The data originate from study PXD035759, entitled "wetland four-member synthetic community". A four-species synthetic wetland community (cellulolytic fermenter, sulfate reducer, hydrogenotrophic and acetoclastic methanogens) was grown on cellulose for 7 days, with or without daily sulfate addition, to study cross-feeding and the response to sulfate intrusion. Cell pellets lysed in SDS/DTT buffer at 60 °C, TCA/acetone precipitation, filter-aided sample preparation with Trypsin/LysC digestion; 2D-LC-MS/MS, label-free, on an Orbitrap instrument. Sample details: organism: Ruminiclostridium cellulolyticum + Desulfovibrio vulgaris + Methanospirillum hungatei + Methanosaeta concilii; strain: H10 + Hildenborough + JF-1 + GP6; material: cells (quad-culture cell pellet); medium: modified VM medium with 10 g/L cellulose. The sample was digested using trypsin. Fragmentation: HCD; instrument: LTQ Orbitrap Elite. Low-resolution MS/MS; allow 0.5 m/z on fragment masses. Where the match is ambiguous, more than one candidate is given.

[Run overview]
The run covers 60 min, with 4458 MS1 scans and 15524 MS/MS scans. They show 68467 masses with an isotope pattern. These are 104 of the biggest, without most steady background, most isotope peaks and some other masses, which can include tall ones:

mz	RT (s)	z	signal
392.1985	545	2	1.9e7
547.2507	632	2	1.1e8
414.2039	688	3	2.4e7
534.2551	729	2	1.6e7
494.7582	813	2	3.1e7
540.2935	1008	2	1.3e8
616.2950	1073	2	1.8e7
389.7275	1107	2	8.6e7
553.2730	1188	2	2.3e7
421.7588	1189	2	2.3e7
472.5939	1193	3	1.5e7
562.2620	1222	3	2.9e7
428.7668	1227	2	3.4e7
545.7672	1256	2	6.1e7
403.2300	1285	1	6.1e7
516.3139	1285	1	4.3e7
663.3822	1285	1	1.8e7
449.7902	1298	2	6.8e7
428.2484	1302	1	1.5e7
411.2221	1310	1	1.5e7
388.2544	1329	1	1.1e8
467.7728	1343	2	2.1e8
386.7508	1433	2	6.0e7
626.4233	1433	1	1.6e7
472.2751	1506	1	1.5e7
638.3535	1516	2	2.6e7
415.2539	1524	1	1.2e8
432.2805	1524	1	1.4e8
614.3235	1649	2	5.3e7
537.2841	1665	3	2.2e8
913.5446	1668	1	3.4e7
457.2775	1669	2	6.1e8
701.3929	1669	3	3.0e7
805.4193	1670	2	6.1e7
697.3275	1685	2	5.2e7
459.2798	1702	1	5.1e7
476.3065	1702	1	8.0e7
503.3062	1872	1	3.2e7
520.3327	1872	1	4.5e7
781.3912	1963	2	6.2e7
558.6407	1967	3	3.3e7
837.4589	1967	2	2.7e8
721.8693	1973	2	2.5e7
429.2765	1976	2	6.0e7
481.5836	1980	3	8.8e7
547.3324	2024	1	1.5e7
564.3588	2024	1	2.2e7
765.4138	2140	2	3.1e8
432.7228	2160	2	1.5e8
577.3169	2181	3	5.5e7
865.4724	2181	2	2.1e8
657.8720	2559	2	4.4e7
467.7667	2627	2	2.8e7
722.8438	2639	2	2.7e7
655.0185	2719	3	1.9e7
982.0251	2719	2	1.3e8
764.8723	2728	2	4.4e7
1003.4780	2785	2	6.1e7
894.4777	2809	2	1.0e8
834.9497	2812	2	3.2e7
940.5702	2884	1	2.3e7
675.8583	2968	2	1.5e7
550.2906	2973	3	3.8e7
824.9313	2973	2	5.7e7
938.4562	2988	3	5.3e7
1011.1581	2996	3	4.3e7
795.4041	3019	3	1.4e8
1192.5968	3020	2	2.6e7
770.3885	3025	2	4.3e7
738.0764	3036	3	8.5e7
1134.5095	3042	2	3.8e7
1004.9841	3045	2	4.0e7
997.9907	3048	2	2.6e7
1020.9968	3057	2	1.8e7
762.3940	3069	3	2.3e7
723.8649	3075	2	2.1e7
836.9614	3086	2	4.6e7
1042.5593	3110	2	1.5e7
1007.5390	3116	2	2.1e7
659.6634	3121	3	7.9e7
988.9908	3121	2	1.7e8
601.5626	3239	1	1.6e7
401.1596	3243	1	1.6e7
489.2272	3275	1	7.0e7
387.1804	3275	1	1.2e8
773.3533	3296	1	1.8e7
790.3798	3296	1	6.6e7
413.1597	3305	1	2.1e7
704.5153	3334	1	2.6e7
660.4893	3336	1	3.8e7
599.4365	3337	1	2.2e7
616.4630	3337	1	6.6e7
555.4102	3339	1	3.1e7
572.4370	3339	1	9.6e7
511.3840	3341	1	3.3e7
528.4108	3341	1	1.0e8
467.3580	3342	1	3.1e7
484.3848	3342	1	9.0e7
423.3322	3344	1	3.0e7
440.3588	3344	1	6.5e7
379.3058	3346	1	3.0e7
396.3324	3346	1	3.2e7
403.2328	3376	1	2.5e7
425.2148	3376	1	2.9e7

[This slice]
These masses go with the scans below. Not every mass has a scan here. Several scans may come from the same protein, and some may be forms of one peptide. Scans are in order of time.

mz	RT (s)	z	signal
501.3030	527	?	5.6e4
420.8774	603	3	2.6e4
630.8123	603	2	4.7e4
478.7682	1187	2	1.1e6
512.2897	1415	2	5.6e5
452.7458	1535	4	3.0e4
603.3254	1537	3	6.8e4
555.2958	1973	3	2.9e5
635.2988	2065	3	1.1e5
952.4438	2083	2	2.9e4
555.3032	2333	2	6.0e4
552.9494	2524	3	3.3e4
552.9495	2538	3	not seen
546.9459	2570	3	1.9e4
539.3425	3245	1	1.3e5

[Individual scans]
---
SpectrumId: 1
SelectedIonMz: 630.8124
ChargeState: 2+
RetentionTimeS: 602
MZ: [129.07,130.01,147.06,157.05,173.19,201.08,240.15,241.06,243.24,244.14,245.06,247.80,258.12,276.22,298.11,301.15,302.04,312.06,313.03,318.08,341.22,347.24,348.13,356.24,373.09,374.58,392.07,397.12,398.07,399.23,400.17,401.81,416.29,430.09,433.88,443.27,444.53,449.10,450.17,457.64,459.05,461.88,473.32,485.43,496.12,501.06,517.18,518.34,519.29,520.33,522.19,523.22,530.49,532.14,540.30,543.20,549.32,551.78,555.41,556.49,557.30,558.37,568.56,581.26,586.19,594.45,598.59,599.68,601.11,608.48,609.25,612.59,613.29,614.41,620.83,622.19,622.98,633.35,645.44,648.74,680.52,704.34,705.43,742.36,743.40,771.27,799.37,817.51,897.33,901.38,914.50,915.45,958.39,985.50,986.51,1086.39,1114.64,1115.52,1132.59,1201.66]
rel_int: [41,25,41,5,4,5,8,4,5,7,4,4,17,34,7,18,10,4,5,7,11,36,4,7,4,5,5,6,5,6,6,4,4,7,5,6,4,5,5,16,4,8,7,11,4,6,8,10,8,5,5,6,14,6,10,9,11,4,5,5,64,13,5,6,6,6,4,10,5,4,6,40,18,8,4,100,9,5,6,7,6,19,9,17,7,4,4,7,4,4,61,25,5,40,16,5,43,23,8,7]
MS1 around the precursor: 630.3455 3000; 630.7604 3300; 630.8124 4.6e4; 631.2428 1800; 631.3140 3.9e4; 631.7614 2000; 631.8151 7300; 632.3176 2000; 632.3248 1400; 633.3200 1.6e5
Leading candidate: RALTDANGDAEK
Posterior probability: 99%
Next best: none
Protein: Elongation factor Ts (tsf, B8I6D3)
Assignments: a1 129.07, y1 147.06, y2-H2O 258.12, y2 276.22, b3 341.22, y3 347.24, y10++ 517.18, y5 519.29, b5-NH3 540.30, b5 557.30, b5 iso1 558.37, prec-H2O++ 622.19, y6 633.35, y7 704.34, y7 iso1 705.43, b7 742.36, b7 iso1 743.40, b8 799.37, b9-NH3 897.33, b9 914.50, b9 iso1 915.45, b10 985.50, b10 iso1 986.51, b11 1114.64, b11 iso1 1115.52

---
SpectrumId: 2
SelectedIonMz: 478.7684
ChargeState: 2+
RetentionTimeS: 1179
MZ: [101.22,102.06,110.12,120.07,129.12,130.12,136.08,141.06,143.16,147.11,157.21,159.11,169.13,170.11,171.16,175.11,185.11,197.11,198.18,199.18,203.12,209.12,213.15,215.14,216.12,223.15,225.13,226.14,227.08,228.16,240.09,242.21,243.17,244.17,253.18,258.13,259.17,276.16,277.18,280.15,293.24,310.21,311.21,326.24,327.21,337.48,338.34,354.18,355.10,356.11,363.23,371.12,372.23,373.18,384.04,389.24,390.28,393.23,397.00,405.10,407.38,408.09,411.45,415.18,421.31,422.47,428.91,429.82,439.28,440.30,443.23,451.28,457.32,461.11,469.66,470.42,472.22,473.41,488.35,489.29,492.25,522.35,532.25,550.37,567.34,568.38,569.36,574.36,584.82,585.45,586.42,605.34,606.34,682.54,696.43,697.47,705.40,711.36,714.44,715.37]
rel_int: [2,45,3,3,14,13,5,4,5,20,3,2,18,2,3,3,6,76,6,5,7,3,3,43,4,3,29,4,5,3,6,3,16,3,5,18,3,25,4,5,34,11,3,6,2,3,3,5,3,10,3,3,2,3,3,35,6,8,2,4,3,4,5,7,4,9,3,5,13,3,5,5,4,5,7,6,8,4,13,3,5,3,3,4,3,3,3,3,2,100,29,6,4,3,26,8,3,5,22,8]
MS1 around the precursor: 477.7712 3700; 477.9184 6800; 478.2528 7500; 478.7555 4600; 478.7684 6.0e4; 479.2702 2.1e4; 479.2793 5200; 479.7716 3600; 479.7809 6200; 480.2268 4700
Leading candidate: ELEPVIEK
Posterior probability: 99%
Next best: none
Protein: Uncharacterized protein (Ccel_1758, B8I2W6)
Assignments: a1 102.06, y1-H2O 129.12, y1 147.11, a2 215.14, b2-H2O 225.13, b2 243.17, y2-H2O 258.13, y2 276.16, y5++ 293.24, b3-H2O 354.18, y3 389.24, y3 iso1 390.28, b4-H2O 451.28, y4 488.35, y4 iso1 489.29, y5-H2O 567.34, y5 585.45, y5 iso1 586.42, y6-H2O 696.43, y6-H2O iso1 697.47, y6 714.44, y6 iso1 715.37

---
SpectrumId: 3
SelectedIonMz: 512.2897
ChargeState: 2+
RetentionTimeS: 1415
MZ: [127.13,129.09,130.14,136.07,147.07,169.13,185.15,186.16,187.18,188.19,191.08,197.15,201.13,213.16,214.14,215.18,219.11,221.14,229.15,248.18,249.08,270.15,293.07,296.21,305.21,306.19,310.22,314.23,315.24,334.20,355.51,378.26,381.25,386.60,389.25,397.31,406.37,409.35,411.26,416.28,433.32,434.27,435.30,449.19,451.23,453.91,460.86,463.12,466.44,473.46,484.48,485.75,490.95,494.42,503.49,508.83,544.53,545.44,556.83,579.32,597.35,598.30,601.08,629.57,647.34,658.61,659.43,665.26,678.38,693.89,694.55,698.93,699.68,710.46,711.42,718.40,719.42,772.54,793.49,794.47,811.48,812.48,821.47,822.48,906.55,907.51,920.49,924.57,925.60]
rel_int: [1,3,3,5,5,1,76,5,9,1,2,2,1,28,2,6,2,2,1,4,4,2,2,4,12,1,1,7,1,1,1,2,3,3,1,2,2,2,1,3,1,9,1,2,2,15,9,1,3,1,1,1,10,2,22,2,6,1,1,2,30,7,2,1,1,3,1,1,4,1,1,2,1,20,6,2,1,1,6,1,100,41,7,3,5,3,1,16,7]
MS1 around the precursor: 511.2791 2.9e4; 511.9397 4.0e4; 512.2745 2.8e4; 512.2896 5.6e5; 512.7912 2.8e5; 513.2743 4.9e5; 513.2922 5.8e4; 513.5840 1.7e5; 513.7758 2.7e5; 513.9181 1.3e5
Leading candidate: VLTLYEGTK
Posterior probability: 99%
Next best: none
Protein: ErfK/YbiS/YcfS/YnhG family protein (Ccel_2590, B8I6S6)
Assignments: y1-H2O 129.09, imm(Y) 136.07, y1 147.07, a2 185.15, b2 213.16, y2 248.18, b3-H2O 296.21, y3 305.21, b3 314.23, y4-H2O 416.28, y4 434.27, y4 iso1 435.30, y8-H2O++ 453.91, prec-H2O++ 503.49, y5 597.35, y5 iso1 598.30, y6 710.46, y6 iso1 711.42, y7-H2O 793.49, y7 811.48, y7 iso1 812.48, y8-H2O 906.55, y8 924.57, y8 iso1 925.60

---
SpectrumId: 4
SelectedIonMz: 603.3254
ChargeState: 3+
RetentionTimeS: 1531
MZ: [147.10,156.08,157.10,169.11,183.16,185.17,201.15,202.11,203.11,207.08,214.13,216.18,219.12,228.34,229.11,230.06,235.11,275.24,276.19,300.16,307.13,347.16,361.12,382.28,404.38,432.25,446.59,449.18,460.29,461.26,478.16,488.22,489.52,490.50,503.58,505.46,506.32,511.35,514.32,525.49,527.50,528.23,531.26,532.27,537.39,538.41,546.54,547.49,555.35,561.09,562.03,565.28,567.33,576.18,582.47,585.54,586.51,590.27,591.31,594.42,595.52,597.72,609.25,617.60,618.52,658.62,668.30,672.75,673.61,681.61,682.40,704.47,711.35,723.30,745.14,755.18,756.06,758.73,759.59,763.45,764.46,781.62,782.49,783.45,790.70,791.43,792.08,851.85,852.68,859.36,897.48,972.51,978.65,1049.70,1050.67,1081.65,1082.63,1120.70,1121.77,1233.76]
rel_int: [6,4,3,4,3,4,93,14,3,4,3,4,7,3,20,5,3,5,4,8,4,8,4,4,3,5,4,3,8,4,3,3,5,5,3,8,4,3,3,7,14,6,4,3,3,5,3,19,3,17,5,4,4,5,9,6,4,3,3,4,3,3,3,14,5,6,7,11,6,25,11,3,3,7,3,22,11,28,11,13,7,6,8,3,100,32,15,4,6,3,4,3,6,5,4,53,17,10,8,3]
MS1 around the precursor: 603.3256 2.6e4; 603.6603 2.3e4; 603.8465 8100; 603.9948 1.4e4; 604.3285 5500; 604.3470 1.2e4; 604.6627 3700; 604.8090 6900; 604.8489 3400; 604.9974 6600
Leading candidate: DIAM(+15.99)QIAASKPEYVKK
Posterior probability: 99%
Next best: none
Protein: Elongation factor Ts (tsf, B8I6D3)
Assignments: y1 147.10, a2 201.15, b2 229.11, y2 275.24, b3 300.16, y14+++ 527.50, y4 537.39, y10++ 561.09, y11++ 617.60, y12++ 681.61, y13++ 755.18, b14-H2O++ or b14-NH3++ 758.73, y6 763.45, y6 iso1 764.46, y14++ 790.70, y8 978.65, y9 1049.70, y9 iso1 1050.67, y10 1120.70, y10 iso1 1121.77, y11 1233.76

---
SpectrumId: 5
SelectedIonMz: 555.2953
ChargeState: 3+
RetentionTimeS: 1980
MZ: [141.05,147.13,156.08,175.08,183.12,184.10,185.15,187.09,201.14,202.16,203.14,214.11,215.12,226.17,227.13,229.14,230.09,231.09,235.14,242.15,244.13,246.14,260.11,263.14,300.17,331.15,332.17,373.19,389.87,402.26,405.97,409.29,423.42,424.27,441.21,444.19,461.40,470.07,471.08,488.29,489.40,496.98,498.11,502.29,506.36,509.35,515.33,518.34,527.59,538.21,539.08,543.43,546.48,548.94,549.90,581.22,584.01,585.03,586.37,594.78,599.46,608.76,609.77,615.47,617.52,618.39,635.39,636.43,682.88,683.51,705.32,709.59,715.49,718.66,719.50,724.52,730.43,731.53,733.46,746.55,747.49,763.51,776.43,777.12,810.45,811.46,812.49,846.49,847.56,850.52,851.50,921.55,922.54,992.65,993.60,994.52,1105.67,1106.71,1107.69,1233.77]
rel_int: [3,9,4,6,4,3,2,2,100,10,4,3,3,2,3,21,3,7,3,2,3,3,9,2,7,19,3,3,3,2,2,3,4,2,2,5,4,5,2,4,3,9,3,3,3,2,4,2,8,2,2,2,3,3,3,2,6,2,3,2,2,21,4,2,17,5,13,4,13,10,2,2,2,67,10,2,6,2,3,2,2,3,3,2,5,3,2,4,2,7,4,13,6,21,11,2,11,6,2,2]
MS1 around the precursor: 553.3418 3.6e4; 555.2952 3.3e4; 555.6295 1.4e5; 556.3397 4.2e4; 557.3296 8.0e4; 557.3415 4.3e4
Against scan 4, the neutral mass is about 144.09 Da lighter. Recurring here: that scan's b2, b3 and y1. Shifted by that mass, divided by the ion's charge: scan 4's y13++ to 682.88 (y12++ here), y14++ to 718.66 (y13++ here).
Leading candidate: DIAMQIAASKPEYVK
Posterior probability: 99%
Next best: none
Protein: Elongation factor Ts (tsf, B8I6D3)
Assignments: y1 147.13, a2 201.14, b2 229.14, y2 246.14, b3 300.17, y3 409.29, y8++ 461.40, y9++ 496.98, b10++ 515.33, y11++ 617.52, y5 635.39, y5 iso1 636.43, y12++ 682.88, y13++ 718.66, y6 763.51, y7 850.52, y7 iso1 851.50, y8 921.55, y8 iso1 922.54, y9 992.65, y9 iso1 993.60, y10 1105.67, y10 iso1 1106.71, y11 1233.77

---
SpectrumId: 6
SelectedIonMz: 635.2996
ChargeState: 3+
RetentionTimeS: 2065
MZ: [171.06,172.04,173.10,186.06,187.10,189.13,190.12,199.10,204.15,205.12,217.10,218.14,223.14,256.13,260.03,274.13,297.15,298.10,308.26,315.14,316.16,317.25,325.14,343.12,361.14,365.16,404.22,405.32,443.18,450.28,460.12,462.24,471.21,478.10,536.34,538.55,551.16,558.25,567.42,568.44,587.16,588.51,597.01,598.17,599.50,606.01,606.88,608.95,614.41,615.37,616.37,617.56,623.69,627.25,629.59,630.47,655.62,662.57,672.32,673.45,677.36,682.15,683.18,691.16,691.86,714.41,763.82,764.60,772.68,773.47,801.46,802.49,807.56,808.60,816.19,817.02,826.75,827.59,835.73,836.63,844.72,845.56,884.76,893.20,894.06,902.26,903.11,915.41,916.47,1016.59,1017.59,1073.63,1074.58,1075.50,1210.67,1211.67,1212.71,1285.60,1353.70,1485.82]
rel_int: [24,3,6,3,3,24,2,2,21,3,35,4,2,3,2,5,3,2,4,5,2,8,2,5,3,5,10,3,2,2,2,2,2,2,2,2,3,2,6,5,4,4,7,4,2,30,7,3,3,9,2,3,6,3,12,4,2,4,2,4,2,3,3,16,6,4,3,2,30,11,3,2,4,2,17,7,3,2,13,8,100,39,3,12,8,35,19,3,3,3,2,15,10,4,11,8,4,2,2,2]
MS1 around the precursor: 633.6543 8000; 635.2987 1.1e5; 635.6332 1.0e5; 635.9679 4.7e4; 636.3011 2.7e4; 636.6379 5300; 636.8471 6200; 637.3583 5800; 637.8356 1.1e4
Leading candidate: TDGSYGIHGTNSFYSIGK
Posterior probability: 99%
Next best: none
Protein: ErfK/YbiS/YcfS/YnhG family protein (Ccel_2590, B8I6S6)
Assignments: a2 189.13, b2-H2O 199.10, y2 204.15, b2 217.10, b3-H2O 256.13, b3 274.13, y3 317.25, b4-H2O 343.12, b4 361.14, y4 404.22, y4 iso1 405.32, y5 567.42, y11++ 606.01, prec-H2O+++ 629.59, y13++ 691.16, y6 714.41, y14++ 772.68, y7 801.46, y15++ 816.19, y16-H2O++ or y16-NH3++ 835.73, y16++ 844.72, y17-H2O++ 893.20, y17++ 902.26, y8 915.41, y9 1016.59, y10 1073.63, y10 iso1 1074.58, y11 1210.67, y11 iso1 1211.67

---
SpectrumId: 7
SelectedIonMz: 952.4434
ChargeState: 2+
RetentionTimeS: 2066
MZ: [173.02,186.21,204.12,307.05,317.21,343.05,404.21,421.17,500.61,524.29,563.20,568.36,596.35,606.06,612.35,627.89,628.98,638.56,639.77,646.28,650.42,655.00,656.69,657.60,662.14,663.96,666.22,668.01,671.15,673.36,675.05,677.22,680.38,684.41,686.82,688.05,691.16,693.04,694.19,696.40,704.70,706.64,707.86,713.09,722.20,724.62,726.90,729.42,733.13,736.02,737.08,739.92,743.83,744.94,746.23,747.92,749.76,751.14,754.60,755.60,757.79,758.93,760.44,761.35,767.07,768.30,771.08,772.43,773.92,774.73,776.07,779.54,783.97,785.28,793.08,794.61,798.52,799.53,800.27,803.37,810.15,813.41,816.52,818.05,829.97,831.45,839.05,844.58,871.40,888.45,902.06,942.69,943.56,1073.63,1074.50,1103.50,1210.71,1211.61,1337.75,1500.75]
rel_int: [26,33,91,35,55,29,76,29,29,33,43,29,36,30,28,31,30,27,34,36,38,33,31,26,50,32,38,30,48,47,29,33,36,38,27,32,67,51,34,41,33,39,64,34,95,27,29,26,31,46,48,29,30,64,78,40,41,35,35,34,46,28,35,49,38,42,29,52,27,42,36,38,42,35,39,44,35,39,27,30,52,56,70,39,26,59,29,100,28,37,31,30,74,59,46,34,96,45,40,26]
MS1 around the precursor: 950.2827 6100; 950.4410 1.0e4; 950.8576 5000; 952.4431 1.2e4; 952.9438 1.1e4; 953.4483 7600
The same neutral mass as scan 6, at another charge and at about the same time. The peaks in common include scan 6's y4, y10, y11, y11++, y13++, y14++, y16++ and y17++.
Leading candidate: TDGSYGIHGTNSFYSIGK
Posterior probability: 99%
Next best: none
Protein: ErfK/YbiS/YcfS/YnhG family protein (Ccel_2590, B8I6S6)
Assignments: y2-H2O 186.21, y2 204.12, y3 317.21, b4-H2O 343.05, y4 404.21, b5 524.29, b6-H2O 563.20, y11++ 606.06, y13++ 691.16, y14++ 772.43, a8 803.37, b8-H2O 813.41, b8 831.45, y16++ 844.58, b9 888.45, y17++ 902.06, prec-H2O++ 943.56, y10 1073.63, y10 iso1 1074.50, b11 1103.50, y11 1210.71, y11 iso1 1211.61, b13 1337.75, b14 1500.75

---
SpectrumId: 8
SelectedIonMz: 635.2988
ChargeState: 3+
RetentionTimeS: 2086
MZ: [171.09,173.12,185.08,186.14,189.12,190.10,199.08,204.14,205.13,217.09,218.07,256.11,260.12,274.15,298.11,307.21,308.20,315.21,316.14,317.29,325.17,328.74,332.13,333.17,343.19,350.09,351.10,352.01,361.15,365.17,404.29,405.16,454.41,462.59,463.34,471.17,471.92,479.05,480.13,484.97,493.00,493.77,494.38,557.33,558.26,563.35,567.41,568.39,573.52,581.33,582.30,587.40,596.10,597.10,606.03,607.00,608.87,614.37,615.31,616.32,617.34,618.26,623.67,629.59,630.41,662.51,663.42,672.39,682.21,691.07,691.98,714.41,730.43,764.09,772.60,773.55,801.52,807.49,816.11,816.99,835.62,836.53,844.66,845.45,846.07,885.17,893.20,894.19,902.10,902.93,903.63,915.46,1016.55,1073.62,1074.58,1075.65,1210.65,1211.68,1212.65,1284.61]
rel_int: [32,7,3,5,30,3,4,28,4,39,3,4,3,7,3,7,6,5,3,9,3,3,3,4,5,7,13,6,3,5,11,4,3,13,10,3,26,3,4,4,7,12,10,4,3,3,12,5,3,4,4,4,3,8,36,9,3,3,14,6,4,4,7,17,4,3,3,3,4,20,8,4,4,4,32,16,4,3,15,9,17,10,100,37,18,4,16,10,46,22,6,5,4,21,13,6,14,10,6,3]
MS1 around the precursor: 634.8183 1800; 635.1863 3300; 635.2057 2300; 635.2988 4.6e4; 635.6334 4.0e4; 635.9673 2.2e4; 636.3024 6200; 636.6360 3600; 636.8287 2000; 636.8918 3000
Same neutral mass as scan 7, in a different charge state and at about the same time. Recurring here: scan 7's y4, y10, y11, y11++, y13++, y14++, y16++ and y17++.
Leading candidate: TDGSYGIHGTNSFYSIGK
Posterior probability: 99%
Next best: none
Protein: ErfK/YbiS/YcfS/YnhG family protein (Ccel_2590, B8I6S6)
Assignments: a2 189.12, b2-H2O 199.08, y2 204.14, b2 217.09, b3-H2O 256.11, b3 274.15, y3 317.29, b4-H2O 343.19, b4 361.15, y4 404.29, y4 iso1 405.16, y5 567.41, y5 iso1 568.39, b6 581.33, y11++ 606.03, prec-H2O+++ 629.59, y12++ 662.51, y13++ 691.07, y6 714.41, y14++ 772.60, y7 801.52, y15++ 816.11, y16-H2O++ 835.62, y16++ 844.66, y17++ 902.10, y8 915.46, y9 1016.55, y10 1073.62, y10 iso1 1074.58, y11 1210.65, y11 iso1 1211.68

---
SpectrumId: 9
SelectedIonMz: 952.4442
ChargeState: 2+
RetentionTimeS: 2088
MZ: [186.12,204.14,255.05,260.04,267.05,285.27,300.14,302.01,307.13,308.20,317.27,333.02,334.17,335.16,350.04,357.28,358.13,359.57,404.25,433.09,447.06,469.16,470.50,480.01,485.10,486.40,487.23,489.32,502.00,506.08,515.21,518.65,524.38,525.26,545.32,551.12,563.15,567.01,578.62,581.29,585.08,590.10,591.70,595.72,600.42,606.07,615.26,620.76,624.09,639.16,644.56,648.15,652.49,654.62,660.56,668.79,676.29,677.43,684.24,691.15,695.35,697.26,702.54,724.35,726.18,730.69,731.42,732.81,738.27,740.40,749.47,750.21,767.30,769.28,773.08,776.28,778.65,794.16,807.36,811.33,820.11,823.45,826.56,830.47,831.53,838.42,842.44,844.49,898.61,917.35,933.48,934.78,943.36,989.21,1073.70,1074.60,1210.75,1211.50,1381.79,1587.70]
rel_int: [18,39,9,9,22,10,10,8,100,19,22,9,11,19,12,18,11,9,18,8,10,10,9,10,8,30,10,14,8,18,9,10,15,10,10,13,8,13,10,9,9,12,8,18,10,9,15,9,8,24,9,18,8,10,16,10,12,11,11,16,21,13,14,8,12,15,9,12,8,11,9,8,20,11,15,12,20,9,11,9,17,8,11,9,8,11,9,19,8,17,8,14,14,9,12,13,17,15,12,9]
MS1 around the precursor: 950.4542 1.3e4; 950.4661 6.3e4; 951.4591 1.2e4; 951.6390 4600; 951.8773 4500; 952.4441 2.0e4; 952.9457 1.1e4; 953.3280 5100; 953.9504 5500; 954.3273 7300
The same neutral mass as scan 8, in a different charge state and at about the same time. Recurring here: scan 8's y2, y3, y4, y10, y11, y11++, y13++ and y16++.
Leading candidate: TDGSYGIHGTNSFYSIGK
Posterior probability: 99%
Next best: none
Protein: ErfK/YbiS/YcfS/YnhG family protein (Ccel_2590, B8I6S6)
Assignments: y2-H2O 186.12, y2 204.14, y3 317.27, y4 404.25, b5-H2O 506.08, b5 524.38, b6-H2O 563.15, b6 581.29, y11++ 606.07, b7-H2O 676.29, y13++ 691.15, y16++ 844.49, y8-NH3 898.61, prec-H2O++ 943.36, y10 1073.70, y11 1210.75, b15 1587.70

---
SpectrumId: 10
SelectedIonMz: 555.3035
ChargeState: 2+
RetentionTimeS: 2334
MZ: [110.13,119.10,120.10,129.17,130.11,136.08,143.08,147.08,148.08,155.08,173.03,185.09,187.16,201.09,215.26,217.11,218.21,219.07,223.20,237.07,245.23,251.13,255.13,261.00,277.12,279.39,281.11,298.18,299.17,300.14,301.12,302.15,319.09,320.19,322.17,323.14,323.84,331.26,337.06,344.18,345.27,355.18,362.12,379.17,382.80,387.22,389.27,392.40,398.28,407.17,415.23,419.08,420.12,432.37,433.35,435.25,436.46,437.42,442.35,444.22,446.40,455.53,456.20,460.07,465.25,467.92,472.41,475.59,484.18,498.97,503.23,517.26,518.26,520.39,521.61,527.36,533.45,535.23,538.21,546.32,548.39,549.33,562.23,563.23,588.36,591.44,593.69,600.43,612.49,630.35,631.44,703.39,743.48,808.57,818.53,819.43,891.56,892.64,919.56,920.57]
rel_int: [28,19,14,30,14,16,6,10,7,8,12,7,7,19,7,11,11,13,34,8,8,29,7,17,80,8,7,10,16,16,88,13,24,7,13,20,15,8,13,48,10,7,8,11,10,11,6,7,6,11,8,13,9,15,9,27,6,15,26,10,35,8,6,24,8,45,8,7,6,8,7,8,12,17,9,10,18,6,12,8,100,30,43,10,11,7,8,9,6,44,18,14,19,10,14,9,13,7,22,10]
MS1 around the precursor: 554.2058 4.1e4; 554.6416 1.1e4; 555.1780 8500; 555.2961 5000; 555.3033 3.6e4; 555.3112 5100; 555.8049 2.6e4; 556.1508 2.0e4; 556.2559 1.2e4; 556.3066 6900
Leading candidate: no reliable match

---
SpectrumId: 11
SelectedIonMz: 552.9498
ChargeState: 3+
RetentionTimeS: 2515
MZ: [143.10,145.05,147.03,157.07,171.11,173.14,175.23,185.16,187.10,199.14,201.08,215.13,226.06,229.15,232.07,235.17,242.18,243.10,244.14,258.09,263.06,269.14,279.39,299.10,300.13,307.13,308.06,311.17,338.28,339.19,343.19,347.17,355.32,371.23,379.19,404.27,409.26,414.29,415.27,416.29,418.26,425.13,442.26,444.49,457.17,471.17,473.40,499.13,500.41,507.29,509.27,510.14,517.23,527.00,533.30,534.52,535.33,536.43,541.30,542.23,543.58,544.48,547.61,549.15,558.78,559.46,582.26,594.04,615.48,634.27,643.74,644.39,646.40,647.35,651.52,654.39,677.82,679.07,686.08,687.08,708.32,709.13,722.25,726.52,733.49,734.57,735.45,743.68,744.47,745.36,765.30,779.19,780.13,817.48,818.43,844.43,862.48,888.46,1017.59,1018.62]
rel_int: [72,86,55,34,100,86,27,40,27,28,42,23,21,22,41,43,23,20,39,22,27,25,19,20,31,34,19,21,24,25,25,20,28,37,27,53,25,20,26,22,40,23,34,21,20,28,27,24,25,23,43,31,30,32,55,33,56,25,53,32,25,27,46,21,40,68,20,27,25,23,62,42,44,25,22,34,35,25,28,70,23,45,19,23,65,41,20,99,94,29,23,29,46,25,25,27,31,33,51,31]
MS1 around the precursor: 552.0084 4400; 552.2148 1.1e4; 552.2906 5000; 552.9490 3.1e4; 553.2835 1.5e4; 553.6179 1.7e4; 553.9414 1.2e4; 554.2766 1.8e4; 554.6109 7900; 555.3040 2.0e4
Leading candidate: VAAEGLVEAYIHGDGR
Posterior probability: 99%
Next best: none
Protein: Elongation factor Ts (tsf, B8I6D3)
Assignments: a2 143.10, b2 171.11, y1 175.23, y2-NH3 215.13, y2 232.07, b3 242.18, a4 343.19, y3 347.17, b4 371.23, y4 404.27, y7++ 409.26, y9++ 509.27, y5 or b6 541.30, y10++ or b11++ 558.78, y11++ 615.48, y12++ 643.74, y6 654.39, y13++ 708.32, y7 817.48, y8 888.46, y9 1017.59, y9 iso1 1018.62

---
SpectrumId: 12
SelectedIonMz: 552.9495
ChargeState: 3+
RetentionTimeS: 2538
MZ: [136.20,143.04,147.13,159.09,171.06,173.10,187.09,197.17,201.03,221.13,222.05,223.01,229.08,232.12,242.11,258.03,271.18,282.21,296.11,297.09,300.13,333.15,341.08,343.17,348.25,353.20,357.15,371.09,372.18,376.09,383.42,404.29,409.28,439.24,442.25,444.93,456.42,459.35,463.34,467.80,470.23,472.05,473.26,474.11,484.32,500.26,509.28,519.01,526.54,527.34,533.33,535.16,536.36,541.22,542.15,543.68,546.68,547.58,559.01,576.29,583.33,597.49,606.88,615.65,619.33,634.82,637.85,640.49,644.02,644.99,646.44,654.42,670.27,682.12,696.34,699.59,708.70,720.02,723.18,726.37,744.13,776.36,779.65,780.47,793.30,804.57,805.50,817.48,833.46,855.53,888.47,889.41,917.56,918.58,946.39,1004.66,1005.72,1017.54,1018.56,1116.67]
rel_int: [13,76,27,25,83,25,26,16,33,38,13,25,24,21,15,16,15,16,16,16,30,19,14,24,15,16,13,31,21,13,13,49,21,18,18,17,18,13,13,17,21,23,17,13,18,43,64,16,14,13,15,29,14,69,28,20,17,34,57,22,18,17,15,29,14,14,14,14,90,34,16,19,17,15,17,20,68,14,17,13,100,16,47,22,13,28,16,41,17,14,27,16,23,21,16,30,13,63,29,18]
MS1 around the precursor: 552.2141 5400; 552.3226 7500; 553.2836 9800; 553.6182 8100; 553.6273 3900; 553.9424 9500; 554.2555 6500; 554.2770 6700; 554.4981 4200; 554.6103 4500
The same precursor as scan 11 and at about the same time. Shared peaks include scan 11's y4, y6, y7, y8, y9, y9++, y12++ and y13++.
Leading candidate: VAAEGLVEAYIHGDGR
Posterior probability: 99%
Next best: none
Protein: Elongation factor Ts (tsf, B8I6D3)
Assignments: imm(Y) 136.20, a2 143.04, b2 171.06, y2 232.12, b3 242.11, b4-H2O 353.20, b4 371.09, y4 404.29, y8++ 444.93, y9++ 509.28, y5 or b6 541.22, b11++ or y10++ 559.01, y12++ 644.02, y6 654.42, y13++ 708.70, y14++ 744.13, y15++ 779.65, y7 817.48, y8 888.47, y8 iso1 889.41, y9 1017.54, y9 iso1 1018.56, b11 or y10 1116.67

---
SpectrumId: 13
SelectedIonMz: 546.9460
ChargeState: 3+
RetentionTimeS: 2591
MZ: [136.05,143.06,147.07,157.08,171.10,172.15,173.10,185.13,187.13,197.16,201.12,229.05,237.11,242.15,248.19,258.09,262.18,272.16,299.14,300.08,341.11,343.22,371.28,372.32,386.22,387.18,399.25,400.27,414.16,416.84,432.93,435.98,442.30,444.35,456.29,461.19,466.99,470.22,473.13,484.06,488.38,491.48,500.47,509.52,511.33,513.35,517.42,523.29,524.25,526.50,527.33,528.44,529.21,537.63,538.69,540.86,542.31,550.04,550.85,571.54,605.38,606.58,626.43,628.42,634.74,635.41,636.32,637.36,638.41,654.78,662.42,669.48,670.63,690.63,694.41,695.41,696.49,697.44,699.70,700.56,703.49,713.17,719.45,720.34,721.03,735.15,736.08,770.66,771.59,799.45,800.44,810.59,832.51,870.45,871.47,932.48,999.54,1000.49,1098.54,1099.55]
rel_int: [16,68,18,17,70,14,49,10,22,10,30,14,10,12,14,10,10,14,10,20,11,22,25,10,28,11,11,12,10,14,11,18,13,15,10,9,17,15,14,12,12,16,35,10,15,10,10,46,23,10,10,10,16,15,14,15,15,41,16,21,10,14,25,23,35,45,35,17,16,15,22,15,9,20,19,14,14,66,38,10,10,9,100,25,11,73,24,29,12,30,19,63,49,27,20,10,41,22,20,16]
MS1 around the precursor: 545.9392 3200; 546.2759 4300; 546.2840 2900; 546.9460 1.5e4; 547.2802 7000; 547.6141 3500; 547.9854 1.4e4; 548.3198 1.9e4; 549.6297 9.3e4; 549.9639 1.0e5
Leading candidate: no peptide assigned

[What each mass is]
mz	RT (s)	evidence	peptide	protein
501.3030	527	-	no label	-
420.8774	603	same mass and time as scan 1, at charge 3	RALTDANGDAEK	tsf
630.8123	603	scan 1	RALTDANGDAEK	tsf
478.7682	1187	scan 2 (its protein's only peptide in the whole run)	ELEPVIEK	Uncharacterized protein (B8I2W6) (rests on one peptide)
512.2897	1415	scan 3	VLTLYEGTK	ErfK/YbiS/YcfS/YnhG family protein (B8I6S6)
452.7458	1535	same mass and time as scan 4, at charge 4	DIAM(+15.99)QIAASKPEYVKK	tsf
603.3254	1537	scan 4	DIAM(+15.99)QIAASKPEYVKK	tsf
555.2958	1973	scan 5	DIAMQIAASKPEYVK	tsf
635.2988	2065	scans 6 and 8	TDGSYGIHGTNSFYSIGK	ErfK/YbiS/YcfS/YnhG family protein (B8I6S6)
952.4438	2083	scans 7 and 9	TDGSYGIHGTNSFYSIGK	ErfK/YbiS/YcfS/YnhG family protein (B8I6S6)
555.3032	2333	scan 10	no label	-
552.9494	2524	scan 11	VAAEGLVEAYIHGDGR	tsf
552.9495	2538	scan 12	VAAEGLVEAYIHGDGR	tsf
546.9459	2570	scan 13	no label	-
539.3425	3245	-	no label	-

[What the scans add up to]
- Scans 1, 4, 5, 11 and 12: 4 peptides of Elongation factor Ts (tsf, B8I6D3). These scans cover residues 23-34, 54-69 and 95-110 of its 215 residues.
- Scans 3, 6, 7, 8 and 9: 2 peptides of ErfK/YbiS/YcfS/YnhG family protein (Ccel_2590, B8I6S6). These scans cover residues 172-180 and 240-257 of its 307 residues.